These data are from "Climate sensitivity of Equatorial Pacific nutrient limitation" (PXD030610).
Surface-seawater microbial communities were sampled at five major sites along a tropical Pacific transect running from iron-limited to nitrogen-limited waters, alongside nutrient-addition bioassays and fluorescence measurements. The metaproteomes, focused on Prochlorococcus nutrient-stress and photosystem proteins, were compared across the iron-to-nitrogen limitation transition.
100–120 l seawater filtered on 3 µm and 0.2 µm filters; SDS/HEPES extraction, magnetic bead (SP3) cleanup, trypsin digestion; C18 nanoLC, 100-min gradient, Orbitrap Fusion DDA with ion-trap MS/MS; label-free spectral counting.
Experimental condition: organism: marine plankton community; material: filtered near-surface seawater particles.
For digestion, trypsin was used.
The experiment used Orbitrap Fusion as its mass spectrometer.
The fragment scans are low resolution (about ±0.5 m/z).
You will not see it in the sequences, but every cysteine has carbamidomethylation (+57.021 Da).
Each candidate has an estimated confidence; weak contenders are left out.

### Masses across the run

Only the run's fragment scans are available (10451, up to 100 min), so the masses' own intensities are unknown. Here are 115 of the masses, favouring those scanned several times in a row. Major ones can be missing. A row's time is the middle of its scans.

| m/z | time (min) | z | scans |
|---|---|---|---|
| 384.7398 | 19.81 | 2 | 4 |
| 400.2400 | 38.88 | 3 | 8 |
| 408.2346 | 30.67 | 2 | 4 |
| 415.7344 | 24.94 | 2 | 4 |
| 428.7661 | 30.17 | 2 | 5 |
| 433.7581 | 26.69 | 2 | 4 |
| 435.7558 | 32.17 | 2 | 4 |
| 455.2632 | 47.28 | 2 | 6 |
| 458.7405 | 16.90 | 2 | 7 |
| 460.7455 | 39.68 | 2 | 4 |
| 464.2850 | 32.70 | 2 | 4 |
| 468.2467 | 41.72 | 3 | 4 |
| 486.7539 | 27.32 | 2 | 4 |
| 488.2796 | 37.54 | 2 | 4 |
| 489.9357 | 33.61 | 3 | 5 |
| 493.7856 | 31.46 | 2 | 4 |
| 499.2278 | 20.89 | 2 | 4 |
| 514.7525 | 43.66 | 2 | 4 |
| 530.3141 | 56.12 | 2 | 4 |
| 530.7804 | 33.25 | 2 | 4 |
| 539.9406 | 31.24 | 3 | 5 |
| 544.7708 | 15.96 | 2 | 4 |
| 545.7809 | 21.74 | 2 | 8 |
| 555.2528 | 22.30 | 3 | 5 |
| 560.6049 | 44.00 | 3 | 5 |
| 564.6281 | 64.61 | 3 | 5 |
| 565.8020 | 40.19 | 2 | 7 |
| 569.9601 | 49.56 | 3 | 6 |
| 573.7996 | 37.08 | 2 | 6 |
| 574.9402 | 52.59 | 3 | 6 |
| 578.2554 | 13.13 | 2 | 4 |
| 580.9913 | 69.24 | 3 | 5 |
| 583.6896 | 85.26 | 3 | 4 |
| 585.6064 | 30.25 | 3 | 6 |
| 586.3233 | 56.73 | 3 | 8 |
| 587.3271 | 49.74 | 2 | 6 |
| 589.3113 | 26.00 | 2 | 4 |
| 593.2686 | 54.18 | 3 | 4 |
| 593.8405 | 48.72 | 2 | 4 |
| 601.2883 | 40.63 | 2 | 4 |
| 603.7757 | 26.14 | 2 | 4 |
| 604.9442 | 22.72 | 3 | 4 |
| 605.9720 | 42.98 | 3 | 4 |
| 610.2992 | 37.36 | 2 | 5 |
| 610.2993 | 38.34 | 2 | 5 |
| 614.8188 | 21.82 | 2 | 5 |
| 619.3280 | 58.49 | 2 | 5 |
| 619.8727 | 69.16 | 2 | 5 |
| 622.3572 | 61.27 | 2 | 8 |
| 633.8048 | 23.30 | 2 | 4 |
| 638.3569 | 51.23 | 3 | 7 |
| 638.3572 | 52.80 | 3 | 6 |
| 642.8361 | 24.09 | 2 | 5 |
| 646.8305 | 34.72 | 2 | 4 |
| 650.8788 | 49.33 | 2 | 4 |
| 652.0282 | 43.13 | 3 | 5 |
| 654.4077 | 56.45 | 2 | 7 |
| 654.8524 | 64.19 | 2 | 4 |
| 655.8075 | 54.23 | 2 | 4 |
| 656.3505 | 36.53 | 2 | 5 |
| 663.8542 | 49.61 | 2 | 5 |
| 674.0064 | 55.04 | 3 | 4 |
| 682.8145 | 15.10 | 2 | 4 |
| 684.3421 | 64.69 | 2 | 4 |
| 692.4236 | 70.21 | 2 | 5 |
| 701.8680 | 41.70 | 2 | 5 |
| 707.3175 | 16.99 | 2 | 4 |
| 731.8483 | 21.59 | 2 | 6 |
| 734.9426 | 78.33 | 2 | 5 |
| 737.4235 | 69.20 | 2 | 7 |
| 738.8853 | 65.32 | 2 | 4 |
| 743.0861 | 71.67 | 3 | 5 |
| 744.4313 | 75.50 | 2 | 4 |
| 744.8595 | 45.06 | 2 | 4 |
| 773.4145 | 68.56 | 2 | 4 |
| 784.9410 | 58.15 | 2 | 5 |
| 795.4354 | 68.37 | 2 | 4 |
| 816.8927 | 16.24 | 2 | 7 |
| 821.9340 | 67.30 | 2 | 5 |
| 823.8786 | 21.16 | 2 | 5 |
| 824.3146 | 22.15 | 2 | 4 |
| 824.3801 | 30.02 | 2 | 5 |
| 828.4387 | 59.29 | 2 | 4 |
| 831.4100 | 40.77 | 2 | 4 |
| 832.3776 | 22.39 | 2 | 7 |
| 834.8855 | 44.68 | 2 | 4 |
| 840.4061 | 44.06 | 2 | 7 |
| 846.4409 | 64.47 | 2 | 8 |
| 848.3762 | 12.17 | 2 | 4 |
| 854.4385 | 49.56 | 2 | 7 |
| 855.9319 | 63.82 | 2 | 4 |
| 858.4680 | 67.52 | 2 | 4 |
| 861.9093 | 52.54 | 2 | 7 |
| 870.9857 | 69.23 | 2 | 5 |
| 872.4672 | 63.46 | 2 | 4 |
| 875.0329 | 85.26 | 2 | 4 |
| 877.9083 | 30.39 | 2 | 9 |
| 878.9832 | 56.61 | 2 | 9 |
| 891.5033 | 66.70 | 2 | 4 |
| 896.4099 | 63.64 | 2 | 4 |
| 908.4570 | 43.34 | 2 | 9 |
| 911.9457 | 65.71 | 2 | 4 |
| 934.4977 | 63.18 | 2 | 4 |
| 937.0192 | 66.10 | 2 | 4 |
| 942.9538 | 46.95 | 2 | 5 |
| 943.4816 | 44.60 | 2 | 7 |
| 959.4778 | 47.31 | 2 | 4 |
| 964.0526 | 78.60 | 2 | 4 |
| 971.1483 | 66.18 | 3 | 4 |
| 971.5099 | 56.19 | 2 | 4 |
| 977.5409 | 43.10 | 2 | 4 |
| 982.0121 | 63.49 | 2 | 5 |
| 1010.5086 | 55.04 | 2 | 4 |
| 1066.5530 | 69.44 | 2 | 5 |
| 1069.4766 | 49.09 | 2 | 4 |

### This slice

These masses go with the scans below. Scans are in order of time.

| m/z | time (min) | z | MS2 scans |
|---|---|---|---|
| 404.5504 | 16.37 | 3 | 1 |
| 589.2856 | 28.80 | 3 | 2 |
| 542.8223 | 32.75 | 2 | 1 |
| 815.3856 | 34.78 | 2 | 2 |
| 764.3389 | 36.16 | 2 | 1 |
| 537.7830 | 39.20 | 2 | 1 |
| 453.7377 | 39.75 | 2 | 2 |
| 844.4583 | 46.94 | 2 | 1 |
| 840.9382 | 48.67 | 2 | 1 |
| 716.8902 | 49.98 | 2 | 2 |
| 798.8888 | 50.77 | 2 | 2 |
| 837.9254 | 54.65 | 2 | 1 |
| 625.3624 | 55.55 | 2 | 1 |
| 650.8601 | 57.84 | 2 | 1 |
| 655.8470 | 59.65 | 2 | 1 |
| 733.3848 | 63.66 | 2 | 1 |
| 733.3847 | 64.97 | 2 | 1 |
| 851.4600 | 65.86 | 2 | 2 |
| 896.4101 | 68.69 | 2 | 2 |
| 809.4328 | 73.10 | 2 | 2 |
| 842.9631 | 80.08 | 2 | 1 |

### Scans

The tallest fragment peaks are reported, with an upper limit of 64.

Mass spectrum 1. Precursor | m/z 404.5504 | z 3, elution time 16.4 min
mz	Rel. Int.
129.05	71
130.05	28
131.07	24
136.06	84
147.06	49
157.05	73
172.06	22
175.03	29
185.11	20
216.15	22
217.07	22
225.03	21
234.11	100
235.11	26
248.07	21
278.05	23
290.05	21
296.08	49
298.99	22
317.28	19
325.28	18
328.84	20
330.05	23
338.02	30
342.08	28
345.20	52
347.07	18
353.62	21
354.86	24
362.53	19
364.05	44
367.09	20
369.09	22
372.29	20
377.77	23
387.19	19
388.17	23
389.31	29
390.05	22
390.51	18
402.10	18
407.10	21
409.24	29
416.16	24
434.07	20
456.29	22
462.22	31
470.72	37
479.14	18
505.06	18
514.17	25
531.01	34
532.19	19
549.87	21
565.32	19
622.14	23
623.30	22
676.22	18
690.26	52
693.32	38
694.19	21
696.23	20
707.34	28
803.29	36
Match: LASHLANVGDSK, 99%
Ions assigned:
y1-H2O	129.05
y1	147.06
a2	157.05
b2	185.11
y2	234.11
y4-H2O	388.17
y8^2	402.10
b4	409.24
y9^2	470.72
y10^2	514.17
y11^2	549.87
y7	690.26
b7	707.34
y8	803.29

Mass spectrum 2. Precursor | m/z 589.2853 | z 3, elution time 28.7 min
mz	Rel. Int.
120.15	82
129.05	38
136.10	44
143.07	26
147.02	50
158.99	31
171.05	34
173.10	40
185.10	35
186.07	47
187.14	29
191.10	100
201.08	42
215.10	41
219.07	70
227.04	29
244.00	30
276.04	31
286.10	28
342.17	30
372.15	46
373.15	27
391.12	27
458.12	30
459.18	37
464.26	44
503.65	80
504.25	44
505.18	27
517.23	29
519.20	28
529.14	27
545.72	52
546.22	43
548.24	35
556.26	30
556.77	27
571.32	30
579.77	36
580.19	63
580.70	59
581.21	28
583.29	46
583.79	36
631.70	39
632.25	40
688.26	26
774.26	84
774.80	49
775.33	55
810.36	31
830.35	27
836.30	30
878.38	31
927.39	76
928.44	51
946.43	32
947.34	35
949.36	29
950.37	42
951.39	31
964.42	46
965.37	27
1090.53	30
Match: FAGDLGDYPENSKPQK, 99%
Ions assigned:
immonium F	120.15
y1-H2O	129.05
immonium Y	136.10
y1	147.02
a2	191.10
b2-H2O	201.08
b2	219.07
b3	276.04
y3	372.15
b4	391.12
y8^2	464.26
b5	504.25
y9^2	545.72
p-H2O^3	583.29
y11^2	632.25
y12^2	688.26
y14^2	774.26
b15^2 or y15^2	810.36
y7	830.35
y8	927.39
y8+i	928.44
y9	1090.53

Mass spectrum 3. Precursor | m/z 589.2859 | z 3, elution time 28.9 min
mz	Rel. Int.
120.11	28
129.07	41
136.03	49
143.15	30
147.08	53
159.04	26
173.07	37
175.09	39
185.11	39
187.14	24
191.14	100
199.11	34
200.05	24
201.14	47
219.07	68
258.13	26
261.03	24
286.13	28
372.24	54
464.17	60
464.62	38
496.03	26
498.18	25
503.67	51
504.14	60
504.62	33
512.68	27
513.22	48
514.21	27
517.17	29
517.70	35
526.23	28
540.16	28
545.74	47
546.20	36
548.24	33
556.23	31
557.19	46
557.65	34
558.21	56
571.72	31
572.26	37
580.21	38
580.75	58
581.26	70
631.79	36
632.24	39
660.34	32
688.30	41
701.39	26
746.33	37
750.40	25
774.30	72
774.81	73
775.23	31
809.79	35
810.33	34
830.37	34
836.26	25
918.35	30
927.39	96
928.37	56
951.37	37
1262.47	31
Same precursor as scan 2 and at about the same time. Shared peaks include scan 2's y1, y3, y7, y8, y8^2, y9^2, y11^2 and y12^2.
Match: FAGDLGDYPENSKPQK, 99%
Ions assigned:
immonium F	120.11
y1-H2O	129.07
immonium Y	136.03
y1	147.08
a2	191.14
b2	219.07
b3-H2O or y2-NH3	258.13
y3	372.24
y8^2	464.17
b5	504.14
y9^2	545.74
y11^2	632.24
y12^2	688.30
y6	701.39
b14^2 or y13^2	746.33
y14^2	774.81
y15^2	809.79
y7	830.37
y8	927.39
y8+i	928.37
y11	1262.47

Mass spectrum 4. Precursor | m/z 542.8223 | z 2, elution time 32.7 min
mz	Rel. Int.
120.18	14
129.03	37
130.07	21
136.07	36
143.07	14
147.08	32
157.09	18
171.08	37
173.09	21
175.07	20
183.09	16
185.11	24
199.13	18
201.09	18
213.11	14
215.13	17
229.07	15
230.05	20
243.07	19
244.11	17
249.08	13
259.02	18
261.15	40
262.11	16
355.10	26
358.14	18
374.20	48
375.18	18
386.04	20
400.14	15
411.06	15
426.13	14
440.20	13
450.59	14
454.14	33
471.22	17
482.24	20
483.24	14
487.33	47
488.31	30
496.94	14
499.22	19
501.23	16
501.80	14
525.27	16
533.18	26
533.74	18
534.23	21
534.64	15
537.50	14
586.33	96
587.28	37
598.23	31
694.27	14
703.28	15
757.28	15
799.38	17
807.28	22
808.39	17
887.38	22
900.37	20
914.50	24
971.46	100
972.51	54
Match: IGDNVVIINK, 99%
Ions assigned:
y1-H2O	129.03
a2	143.07
y1	147.08
b2	171.08
y2-H2O	243.07
y2	261.15
y3	374.20
b4	400.14
a5	471.22
b5-NH3	482.24
y4	487.33
b5	499.22
p-H2O^2	533.74
y5	586.33
y5+i	587.28
b6	598.23
y7	799.38
y8	914.50
y9	971.46
y9+i	972.51

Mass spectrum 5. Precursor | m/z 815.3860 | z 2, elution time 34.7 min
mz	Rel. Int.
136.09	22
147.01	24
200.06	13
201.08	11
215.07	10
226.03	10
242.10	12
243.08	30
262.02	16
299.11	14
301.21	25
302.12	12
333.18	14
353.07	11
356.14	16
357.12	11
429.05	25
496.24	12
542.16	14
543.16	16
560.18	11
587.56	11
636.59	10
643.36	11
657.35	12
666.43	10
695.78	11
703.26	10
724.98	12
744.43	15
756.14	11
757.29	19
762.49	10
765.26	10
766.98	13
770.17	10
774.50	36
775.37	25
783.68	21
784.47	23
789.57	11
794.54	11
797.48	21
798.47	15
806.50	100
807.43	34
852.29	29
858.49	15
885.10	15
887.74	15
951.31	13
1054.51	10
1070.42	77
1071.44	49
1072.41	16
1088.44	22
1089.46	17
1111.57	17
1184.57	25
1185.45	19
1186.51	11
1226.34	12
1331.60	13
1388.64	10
Match: QAVM(+15.99)NPDNTFYSVK, 99%
Ions assigned:
immonium Y	136.09
y1	147.01
b2	200.06
b3	299.11
y3	333.18
b4-NH3	429.05
y4	496.24
b5-H2O	542.16
b5-NH3	543.16
b5	560.18
y5	643.36
b6	657.35
y11^2	666.43
y6	744.43
p-H2O^2	806.50
y7	858.49
y9	1070.42
y9+i	1071.44
y10	1184.57
y10+i	1185.45
y11	1331.60

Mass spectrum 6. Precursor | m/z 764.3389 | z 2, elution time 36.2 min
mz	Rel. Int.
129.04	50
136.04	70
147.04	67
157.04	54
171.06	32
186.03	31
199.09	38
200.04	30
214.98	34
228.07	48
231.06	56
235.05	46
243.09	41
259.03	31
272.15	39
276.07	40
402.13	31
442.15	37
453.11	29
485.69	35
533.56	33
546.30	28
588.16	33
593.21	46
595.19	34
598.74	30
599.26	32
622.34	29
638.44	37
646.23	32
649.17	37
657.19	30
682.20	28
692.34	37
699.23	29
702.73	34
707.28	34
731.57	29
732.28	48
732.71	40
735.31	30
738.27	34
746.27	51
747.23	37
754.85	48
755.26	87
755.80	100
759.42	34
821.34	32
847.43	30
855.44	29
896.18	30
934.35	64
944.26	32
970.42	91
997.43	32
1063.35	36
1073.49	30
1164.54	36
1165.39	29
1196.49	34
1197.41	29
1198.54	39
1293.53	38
Match: SM(+15.99)ETELEVTEGMR, 99%
Ions assigned:
y1-H2O	157.04
b2	235.05
y5	593.21
y6	692.34
b6	707.28
p-H2O^2	755.26
y7	821.34
y8	934.35
y9	1063.35
y10	1164.54
y11	1293.53

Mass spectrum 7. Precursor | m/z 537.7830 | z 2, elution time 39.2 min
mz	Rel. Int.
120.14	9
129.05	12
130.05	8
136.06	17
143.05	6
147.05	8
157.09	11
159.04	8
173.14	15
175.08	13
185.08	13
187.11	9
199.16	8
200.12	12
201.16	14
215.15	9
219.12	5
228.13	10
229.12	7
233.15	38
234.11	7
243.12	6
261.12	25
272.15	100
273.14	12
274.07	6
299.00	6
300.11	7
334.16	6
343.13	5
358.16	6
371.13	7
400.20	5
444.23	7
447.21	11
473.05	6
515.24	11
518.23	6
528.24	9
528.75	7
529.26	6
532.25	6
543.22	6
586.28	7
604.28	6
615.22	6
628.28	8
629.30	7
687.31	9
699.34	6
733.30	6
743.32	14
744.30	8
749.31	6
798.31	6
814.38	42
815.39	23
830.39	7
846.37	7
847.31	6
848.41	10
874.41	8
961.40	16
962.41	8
Match: unidentified

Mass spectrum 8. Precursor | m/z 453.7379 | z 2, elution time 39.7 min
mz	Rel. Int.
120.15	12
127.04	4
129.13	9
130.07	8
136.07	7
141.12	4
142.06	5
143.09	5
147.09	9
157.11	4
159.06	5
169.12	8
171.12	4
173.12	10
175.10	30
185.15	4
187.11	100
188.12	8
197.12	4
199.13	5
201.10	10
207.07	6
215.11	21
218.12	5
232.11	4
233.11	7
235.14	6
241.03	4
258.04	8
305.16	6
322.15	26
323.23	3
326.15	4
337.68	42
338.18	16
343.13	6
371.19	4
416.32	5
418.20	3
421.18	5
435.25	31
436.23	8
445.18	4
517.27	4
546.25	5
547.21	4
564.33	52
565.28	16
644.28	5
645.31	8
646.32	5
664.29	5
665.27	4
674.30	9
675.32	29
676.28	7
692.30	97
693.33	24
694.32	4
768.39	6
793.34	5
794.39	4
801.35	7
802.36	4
Match: unidentified

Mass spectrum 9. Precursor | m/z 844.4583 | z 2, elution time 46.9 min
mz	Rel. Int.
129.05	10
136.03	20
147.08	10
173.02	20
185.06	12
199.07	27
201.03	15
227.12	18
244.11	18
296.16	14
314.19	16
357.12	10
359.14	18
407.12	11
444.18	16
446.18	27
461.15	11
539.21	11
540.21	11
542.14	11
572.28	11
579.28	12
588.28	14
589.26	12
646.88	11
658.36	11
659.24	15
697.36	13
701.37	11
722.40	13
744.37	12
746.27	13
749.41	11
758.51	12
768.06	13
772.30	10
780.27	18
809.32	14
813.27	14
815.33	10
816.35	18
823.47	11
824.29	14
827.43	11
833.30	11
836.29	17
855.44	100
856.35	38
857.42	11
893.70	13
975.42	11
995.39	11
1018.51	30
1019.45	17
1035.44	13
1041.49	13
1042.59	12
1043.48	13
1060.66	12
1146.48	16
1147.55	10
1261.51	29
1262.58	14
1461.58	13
Match: IISIDQYPVNVSPSR, 99%
Ions assigned:
immonium Y	136.03
a2	199.07
b2	227.12
y2-H2O	244.11
b3-H2O	296.16
b3	314.19
y3	359.14
y4	446.18
b5	542.14
y6	659.24
b7-H2O	815.33
b7-NH3	816.35
b7	833.30
y8	855.44
y8+i	856.35
y9	1018.51
y9+i	1019.45
y10	1146.48
y10+i	1147.55
y11	1261.51
y11+i	1262.58
y13	1461.58

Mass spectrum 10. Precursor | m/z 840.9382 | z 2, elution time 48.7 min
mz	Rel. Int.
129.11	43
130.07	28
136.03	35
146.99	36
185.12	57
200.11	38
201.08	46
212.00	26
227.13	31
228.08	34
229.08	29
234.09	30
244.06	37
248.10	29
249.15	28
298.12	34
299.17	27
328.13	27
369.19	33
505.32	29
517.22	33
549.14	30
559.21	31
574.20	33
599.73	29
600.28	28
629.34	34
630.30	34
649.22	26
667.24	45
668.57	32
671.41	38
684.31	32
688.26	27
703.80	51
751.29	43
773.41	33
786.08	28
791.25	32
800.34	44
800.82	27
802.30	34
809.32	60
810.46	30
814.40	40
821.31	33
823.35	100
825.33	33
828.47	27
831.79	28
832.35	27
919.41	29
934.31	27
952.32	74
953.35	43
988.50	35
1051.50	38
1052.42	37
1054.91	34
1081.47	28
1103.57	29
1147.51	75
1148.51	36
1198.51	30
Match: ALIANM(+15.99)VEGVTQGFSK, 99%
Ions assigned:
y1-H2O	129.11
y1	146.99
b2	185.12
y2	234.09
b3	298.12
b4	369.19
y5-NH3	549.14
y11^2	599.73
y6-H2O	649.22
y6	667.24
y8	823.35
p-H2O^2	831.79
y9-H2O	934.31
y9	952.32
y9+i	953.35
y10	1051.50
y11	1198.51

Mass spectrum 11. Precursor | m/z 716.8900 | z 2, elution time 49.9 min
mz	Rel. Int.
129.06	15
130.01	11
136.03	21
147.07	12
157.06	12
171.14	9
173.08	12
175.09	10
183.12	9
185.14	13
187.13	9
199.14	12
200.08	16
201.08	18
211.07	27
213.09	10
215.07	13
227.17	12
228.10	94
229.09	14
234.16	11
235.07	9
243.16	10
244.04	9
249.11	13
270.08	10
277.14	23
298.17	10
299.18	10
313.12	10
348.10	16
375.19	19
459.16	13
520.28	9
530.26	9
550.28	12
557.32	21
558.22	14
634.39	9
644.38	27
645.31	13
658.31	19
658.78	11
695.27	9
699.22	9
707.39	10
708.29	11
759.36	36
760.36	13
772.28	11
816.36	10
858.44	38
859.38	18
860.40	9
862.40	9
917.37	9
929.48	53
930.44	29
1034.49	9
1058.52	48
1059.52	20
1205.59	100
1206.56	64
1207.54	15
Match: VQFEAVDSPLLSK, 99%
Ions assigned:
y1-H2O	129.06
y1	147.07
a2	200.08
b2-NH3	211.07
b2	228.10
y2	234.16
b3	375.19
y5	557.32
y6	644.38
y6+i	645.31
y7	759.36
y7+i	760.36
b7-NH3	772.28
y8	858.44
y9	929.48
y9+i	930.44
y10	1058.52
y10+i	1059.52
y11	1205.59
y11+i	1206.56

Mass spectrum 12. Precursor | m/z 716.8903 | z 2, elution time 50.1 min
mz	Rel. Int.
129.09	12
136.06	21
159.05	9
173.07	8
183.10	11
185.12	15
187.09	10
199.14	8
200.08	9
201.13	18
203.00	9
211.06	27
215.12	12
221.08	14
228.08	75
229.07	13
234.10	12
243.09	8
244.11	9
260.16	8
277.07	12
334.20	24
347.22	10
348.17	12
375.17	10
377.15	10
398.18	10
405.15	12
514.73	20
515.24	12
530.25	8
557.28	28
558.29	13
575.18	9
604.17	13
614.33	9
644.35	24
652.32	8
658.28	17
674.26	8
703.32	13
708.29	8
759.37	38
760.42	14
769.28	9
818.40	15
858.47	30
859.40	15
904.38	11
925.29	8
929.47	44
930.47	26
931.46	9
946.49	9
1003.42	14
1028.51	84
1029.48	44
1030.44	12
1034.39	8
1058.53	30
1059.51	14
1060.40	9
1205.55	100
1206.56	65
The same precursor as scan 11 and at about the same time. The peaks in common include scan 11's y2, y5, y6, y7, y8, y9, y10 and y11.
Match: VQFEAVDSPLLSK, 99%
Ions assigned:
y1-H2O	129.09
a2	200.08
b2-NH3	211.06
b2	228.08
y2	234.10
y3	347.22
b3	375.17
y5	557.28
b5	575.18
y6	644.35
b6	674.26
y7	759.37
y7+i	760.42
y8	858.47
y8+i	859.40
y9	929.47
y9+i	930.47
y10	1058.53
y10+i	1059.51
y11	1205.55
y11+i	1206.56

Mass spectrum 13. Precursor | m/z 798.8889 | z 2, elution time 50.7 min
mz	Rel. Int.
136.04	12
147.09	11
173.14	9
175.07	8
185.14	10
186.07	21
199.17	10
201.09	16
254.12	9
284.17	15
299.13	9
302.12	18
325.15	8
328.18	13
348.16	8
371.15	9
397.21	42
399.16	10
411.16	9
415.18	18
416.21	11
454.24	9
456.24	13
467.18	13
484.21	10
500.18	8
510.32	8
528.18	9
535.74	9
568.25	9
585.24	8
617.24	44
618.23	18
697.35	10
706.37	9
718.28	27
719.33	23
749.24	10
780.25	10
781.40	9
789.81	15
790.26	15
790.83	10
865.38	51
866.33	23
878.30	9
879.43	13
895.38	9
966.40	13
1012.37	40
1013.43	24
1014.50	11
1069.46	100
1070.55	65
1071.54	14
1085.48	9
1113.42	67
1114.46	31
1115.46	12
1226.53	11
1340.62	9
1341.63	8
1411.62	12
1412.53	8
Match: GQAGGLTFFTPSEER, 99%
Ions assigned:
y1	175.07
b2	186.07
b5	371.15
y3-H2O	415.18
a6	456.24
b6-NH3	467.18
b6	484.21
b7-NH3	568.25
b7	585.24
y5	617.24
y5+i	618.23
y13^2	706.37
y6	718.28
p-H2O^2	789.81
y7	865.38
y7+i	866.33
b9	879.43
y8	1012.37
y8+i	1013.43
y9	1113.42
y9+i	1114.46
y10	1226.53
y12	1340.62
y12+i	1341.63
y13	1411.62
y13+i	1412.53

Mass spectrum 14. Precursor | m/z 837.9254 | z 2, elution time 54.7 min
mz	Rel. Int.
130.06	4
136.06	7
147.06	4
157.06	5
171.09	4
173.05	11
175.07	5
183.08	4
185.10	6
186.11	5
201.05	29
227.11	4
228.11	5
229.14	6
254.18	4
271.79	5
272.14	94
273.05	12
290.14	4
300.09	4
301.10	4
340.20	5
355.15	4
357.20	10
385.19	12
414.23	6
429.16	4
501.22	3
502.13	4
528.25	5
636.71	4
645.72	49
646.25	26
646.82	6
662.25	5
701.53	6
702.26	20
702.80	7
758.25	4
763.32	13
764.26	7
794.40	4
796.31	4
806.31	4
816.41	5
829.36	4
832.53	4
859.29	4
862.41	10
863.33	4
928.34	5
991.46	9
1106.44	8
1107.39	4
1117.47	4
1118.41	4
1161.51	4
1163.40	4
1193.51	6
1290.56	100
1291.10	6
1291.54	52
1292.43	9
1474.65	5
Match: SIALPSDEVTCLVDR, 99%
Ions assigned:
y1-H2O	157.06
a2	173.05
y1	175.07
b2-H2O	183.08
b2	201.05
b3-H2O	254.18
b3	272.14
y2	290.14
a4	357.20
b4	385.19
y4	502.13
y11^2	645.72
y5	662.25
y12^2	702.26
y6	763.32
y6+i	764.26
y14^2	794.40
y7	862.41
y7+i	863.33
y8	991.46
y9	1106.44
y9+i	1107.39
y10	1193.51
y11	1290.56
y13	1474.65

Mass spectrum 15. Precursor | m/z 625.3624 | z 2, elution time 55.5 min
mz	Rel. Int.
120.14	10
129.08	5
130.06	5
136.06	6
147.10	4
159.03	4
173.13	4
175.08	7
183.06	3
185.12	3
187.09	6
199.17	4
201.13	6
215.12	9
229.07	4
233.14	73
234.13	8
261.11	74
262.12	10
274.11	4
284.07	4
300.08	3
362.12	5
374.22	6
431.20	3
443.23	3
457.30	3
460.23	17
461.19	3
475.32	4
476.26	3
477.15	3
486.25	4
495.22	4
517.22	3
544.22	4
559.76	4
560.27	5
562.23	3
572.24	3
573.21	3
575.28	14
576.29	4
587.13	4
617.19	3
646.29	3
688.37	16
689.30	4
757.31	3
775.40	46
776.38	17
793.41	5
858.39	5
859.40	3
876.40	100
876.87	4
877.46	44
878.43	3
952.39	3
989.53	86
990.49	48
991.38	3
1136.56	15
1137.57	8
Match: IFITSIDSVVR, 99%
Ions assigned:
immonium F	120.14
y1	175.08
a2	233.14
b2	261.11
y2	274.11
b3	374.22
y4-NH3	443.23
b4-H2O	457.30
y4	460.23
y4+i	461.19
b4	475.32
y9^2	495.22
b5-H2O	544.22
b5	562.23
y5	575.28
y5+i	576.29
y6	688.37
y6+i	689.30
y7-H2O	757.31
y7	775.40
y7+i	776.38
y8-H2O	858.39
y8	876.40
y9	989.53
y9+i	990.49
y10	1136.56
y10+i	1137.57

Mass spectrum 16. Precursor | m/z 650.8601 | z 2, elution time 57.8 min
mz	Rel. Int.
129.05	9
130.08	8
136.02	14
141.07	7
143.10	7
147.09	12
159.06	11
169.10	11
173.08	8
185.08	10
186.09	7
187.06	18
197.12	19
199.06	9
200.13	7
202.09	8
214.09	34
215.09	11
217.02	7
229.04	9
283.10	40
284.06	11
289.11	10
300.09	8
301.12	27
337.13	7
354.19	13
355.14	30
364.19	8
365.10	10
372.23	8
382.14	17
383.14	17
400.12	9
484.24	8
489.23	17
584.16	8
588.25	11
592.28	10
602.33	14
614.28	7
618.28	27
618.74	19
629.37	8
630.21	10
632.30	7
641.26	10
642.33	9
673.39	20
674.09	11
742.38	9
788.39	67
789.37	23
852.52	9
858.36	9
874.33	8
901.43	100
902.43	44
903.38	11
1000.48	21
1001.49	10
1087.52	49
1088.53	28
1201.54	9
Match: VNSVIDAIAEAAK, 99%
Ions assigned:
y1-H2O	129.05
y1	147.09
b2-NH3	197.12
b2	214.09
b3-H2O	283.10
y3	289.11
b3	301.12
y7^2	337.13
a4	372.23
b4-H2O	382.14
b4-NH3	383.14
b4	400.12
y5	489.23
y6	602.33
y7	673.39
y8	788.39
y8+i	789.37
y9	901.43
y9+i	902.43
y10	1000.48
y10+i	1001.49
y11	1087.52
y11+i	1088.53
y12	1201.54

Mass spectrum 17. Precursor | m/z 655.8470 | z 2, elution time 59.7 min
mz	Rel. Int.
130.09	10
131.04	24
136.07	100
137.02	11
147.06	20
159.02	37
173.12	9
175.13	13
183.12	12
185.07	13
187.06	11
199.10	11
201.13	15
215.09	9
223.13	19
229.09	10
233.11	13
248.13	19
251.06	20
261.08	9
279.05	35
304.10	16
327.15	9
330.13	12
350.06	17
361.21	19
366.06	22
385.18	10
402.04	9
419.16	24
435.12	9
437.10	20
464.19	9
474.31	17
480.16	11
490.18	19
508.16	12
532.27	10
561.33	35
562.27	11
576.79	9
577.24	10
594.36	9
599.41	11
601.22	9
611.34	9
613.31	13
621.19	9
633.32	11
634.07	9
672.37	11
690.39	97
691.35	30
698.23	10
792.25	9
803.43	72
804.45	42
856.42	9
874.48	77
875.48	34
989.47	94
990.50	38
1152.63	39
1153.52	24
Match: ASYDAIESLLTK, 99%
Ions assigned:
y1-NH3	130.09
a2	131.04
immonium Y	136.07
y1	147.06
b2	159.02
y2	248.13
b3-H2O	304.10
y3	361.21
b4-H2O	419.16
b4	437.10
y4	474.31
a5	480.16
b5-H2O	490.18
b5	508.16
y5	561.33
y5+i	562.27
y10^2	576.79
b6	621.19
y6-H2O	672.37
y6	690.39
y6+i	691.35
y7	803.43
y7+i	804.45
y8	874.48
y8+i	875.48
y9	989.47
y9+i	990.50
y10	1152.63
y10+i	1153.52

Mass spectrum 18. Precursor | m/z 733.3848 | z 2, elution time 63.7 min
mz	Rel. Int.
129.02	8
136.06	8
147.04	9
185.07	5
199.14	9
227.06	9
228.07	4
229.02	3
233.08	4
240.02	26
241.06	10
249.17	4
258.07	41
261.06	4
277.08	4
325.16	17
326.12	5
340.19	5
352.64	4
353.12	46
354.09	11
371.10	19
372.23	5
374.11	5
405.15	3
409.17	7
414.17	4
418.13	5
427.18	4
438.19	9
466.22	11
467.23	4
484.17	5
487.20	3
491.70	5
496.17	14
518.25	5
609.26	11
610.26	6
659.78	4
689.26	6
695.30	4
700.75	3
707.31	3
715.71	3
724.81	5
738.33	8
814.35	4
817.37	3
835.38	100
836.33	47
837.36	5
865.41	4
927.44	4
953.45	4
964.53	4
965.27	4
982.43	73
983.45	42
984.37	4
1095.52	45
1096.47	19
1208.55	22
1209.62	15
Match: EQLIFPEISFDK, 50%; or EQIIFPEISFDK, 50%
I/L variants: identical fragment masses.
Ions assigned for the leading candidate:
y1-H2O	129.02
y1	147.04
b2-H2O	240.02
b2	258.07
b3-H2O	353.12
b3	371.10
b3+i	372.23
y3	409.17
y7^2	418.13
b4-H2O	466.22
b4	484.17
y8^2	491.70
y4	496.17
y5	609.26
y5+i	610.26
y6	738.33
y7-H2O	817.37
y7	835.38
y7+i	836.33
b8-NH3	953.45
y8	982.43
y8+i	983.45
y9	1095.52
y9+i	1096.47
y10	1208.55
y10+i	1209.62

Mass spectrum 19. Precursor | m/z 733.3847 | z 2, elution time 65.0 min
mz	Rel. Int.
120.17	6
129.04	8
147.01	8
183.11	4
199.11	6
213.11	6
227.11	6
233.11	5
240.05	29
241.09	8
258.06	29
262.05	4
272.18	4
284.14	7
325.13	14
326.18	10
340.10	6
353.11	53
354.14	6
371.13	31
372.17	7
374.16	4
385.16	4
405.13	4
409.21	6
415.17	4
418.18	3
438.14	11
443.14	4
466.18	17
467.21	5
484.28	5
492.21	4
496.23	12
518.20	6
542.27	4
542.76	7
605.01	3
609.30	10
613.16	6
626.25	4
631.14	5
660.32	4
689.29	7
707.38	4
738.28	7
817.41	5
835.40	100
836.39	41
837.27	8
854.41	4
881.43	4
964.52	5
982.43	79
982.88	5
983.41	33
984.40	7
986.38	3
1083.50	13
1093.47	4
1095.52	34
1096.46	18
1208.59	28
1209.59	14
Match: EQLIFPEISFDK, 50%; or EQIIFPEISFDK, 50%
I/L variants: identical fragment masses.
Ions assigned for the leading candidate:
immonium F	120.17
y1-H2O	129.04
y1	147.01
b2-H2O	240.05
b2	258.06
y2	262.05
b3-H2O	353.11
b3	371.13
b3+i	372.17
y3	409.21
y7^2	418.18
b4-H2O	466.18
b4	484.28
y4	496.23
y5	609.30
y6	738.28
y7-H2O	817.41
y7	835.40
y7+i	836.39
y8-H2O	964.52
y8	982.43
y9	1095.52
y9+i	1096.46
y10	1208.59
y10+i	1209.59

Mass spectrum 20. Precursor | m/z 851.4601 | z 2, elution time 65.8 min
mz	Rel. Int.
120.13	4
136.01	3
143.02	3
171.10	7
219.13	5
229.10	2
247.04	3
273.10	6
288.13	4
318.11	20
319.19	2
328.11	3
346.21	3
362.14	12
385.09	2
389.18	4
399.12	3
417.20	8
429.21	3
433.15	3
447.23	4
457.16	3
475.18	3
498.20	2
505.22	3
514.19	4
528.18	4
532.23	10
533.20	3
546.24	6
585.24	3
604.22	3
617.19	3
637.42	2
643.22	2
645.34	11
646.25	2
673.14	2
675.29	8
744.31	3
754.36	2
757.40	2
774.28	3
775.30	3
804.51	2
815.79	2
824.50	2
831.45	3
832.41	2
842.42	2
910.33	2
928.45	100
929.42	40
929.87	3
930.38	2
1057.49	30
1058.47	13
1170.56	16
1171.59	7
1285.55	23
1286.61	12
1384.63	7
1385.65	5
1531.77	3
Match: AVFVDLEPTVIDEVR, 45%; or AVFVDLEPTVVDEIR, 45%
More than one sequence is compatible with the scan.
Ions assigned for the leading candidate:
immonium F	120.13
a2	143.02
b2	171.10
b3	318.11
y3-H2O	385.09
a4	389.18
b4-H2O	399.12
b4	417.20
b5-H2O	514.19
b5	532.23
b5+i	533.20
y11^2	643.22
b6	645.34
b6+i	646.25
b7	774.28
y14^2	815.79
y7	831.45
p-H2O^2	842.42
y8	928.45
y8+i	929.42
y9	1057.49
y9+i	1058.47
y10	1170.56
y10+i	1171.59
y11	1285.55
y11+i	1286.61
y12	1384.63
y12+i	1385.65
y13	1531.77

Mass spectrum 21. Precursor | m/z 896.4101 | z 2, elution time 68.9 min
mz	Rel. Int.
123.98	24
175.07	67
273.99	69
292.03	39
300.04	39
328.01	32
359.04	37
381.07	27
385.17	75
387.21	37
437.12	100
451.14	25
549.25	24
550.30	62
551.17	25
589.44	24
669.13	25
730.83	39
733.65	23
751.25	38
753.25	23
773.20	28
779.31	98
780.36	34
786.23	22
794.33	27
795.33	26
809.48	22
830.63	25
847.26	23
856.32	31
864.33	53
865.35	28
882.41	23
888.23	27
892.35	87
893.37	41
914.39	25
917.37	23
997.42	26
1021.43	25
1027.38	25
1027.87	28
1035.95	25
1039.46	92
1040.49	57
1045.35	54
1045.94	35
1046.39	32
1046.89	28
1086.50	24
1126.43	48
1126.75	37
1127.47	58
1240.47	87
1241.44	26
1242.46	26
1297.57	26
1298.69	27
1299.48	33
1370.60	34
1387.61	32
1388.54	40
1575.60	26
Match: GM(+15.99)SIM(+15.99)NSFINDVFER, 99%
Ions assigned:
y1	175.07
b3-H2O	273.99
b3	292.03
b4-H2O	387.21
y3	451.14
y4	550.30
y4+i	551.17
b7	753.25
y6	779.31
y6+i	780.36
y13^2	794.33
b8-H2O	882.41
y7	892.35
y7+i	893.37
y8-H2O	1021.43
y8	1039.46
y8+i	1040.49
y9	1126.43
b10	1127.47
y10	1240.47
y10+i	1241.44
b11	1242.46
y11	1387.61

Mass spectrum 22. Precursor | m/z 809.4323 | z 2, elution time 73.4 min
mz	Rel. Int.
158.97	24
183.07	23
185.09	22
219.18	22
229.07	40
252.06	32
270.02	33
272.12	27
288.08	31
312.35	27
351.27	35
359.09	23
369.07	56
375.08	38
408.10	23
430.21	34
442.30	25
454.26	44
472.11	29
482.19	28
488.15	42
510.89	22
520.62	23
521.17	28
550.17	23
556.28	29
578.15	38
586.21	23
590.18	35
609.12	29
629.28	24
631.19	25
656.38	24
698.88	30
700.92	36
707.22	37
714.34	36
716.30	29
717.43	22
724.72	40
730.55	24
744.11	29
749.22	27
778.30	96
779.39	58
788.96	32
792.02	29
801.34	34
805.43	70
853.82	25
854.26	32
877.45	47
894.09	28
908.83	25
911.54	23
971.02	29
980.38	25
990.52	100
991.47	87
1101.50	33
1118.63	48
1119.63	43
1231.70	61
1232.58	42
Match: EASVLQLVAEGLM(+15.99)NK, 99%
Ions assigned:
b2-H2O	183.07
b3-H2O	270.02
b3	288.08
a4	359.09
y3	408.10
b5-H2O	482.19
y4	521.17
y5	578.15
y6	707.22
y7	778.30
y7+i	779.39
y8	877.45
b9	911.54
y9	990.52
y10	1118.63
y10+i	1119.63
y11	1231.70
y11+i	1232.58

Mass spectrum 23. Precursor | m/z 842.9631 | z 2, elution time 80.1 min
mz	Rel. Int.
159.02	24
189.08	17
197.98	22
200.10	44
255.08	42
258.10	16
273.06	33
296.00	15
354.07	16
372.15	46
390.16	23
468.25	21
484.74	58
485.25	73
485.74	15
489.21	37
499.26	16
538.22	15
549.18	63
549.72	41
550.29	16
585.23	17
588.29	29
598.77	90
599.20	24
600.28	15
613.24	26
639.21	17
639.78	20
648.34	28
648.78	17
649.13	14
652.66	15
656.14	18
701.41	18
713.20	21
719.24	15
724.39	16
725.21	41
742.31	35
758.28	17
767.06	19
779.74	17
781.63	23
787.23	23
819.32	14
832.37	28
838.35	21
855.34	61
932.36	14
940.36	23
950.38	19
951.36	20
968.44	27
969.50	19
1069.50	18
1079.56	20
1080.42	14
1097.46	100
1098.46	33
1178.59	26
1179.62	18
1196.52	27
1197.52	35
Match: QAAITQEILEVVGGSAV, 99%
Ions assigned:
y2	189.08
b2	200.10
y3-H2O	258.10
y5-H2O	372.15
y5	390.16
b5-NH3	468.25
b5	485.25
y6	489.21
a6	585.23
y7	588.29
b6	613.24
b7-H2O	724.39
b7-NH3	725.21
b7	742.31
b8-NH3	838.35
b8	855.34
b9-H2O	950.38
b9-NH3	951.36
b9	968.44
b9+i	969.50
a10	1069.50
b10-H2O	1079.56
b10-H2O+i	1080.42
b10	1097.46
b10+i	1098.46
b11-H2O	1178.59
b11-H2O+i	1179.62
b11	1196.52

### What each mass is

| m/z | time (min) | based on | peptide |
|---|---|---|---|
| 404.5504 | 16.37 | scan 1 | LASHLANVGDSK |
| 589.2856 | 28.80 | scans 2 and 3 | FAGDLGDYPENSKPQK |
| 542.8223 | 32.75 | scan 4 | IGDNVVIINK |
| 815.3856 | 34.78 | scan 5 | QAVM(+15.99)NPDNTFYSVK |
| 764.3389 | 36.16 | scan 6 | SM(+15.99)ETELEVTEGMR |
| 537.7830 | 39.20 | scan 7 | unassigned |
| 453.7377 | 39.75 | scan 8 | unassigned |
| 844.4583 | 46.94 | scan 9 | IISIDQYPVNVSPSR |
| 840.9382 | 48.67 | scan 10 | ALIANM(+15.99)VEGVTQGFSK |
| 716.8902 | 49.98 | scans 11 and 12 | VQFEAVDSPLLSK |
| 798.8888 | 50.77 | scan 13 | GQAGGLTFFTPSEER |
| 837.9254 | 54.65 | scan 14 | SIALPSDEVTCLVDR |
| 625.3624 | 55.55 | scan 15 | IFITSIDSVVR |
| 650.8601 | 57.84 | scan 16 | VNSVIDAIAEAAK |
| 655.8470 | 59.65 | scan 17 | ASYDAIESLLTK |
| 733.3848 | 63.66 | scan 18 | EQLIFPEISFDK (I or L uncertain) |
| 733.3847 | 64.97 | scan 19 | EQLIFPEISFDK (I or L uncertain) |
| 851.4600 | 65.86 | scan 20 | AVFVDLEPTVIDEVR (only a guess) |
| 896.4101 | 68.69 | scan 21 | GM(+15.99)SIM(+15.99)NSFINDVFER |
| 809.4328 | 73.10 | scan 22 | EASVLQLVAEGLM(+15.99)NK |
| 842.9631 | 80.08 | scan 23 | QAAITQEILEVVGGSAV |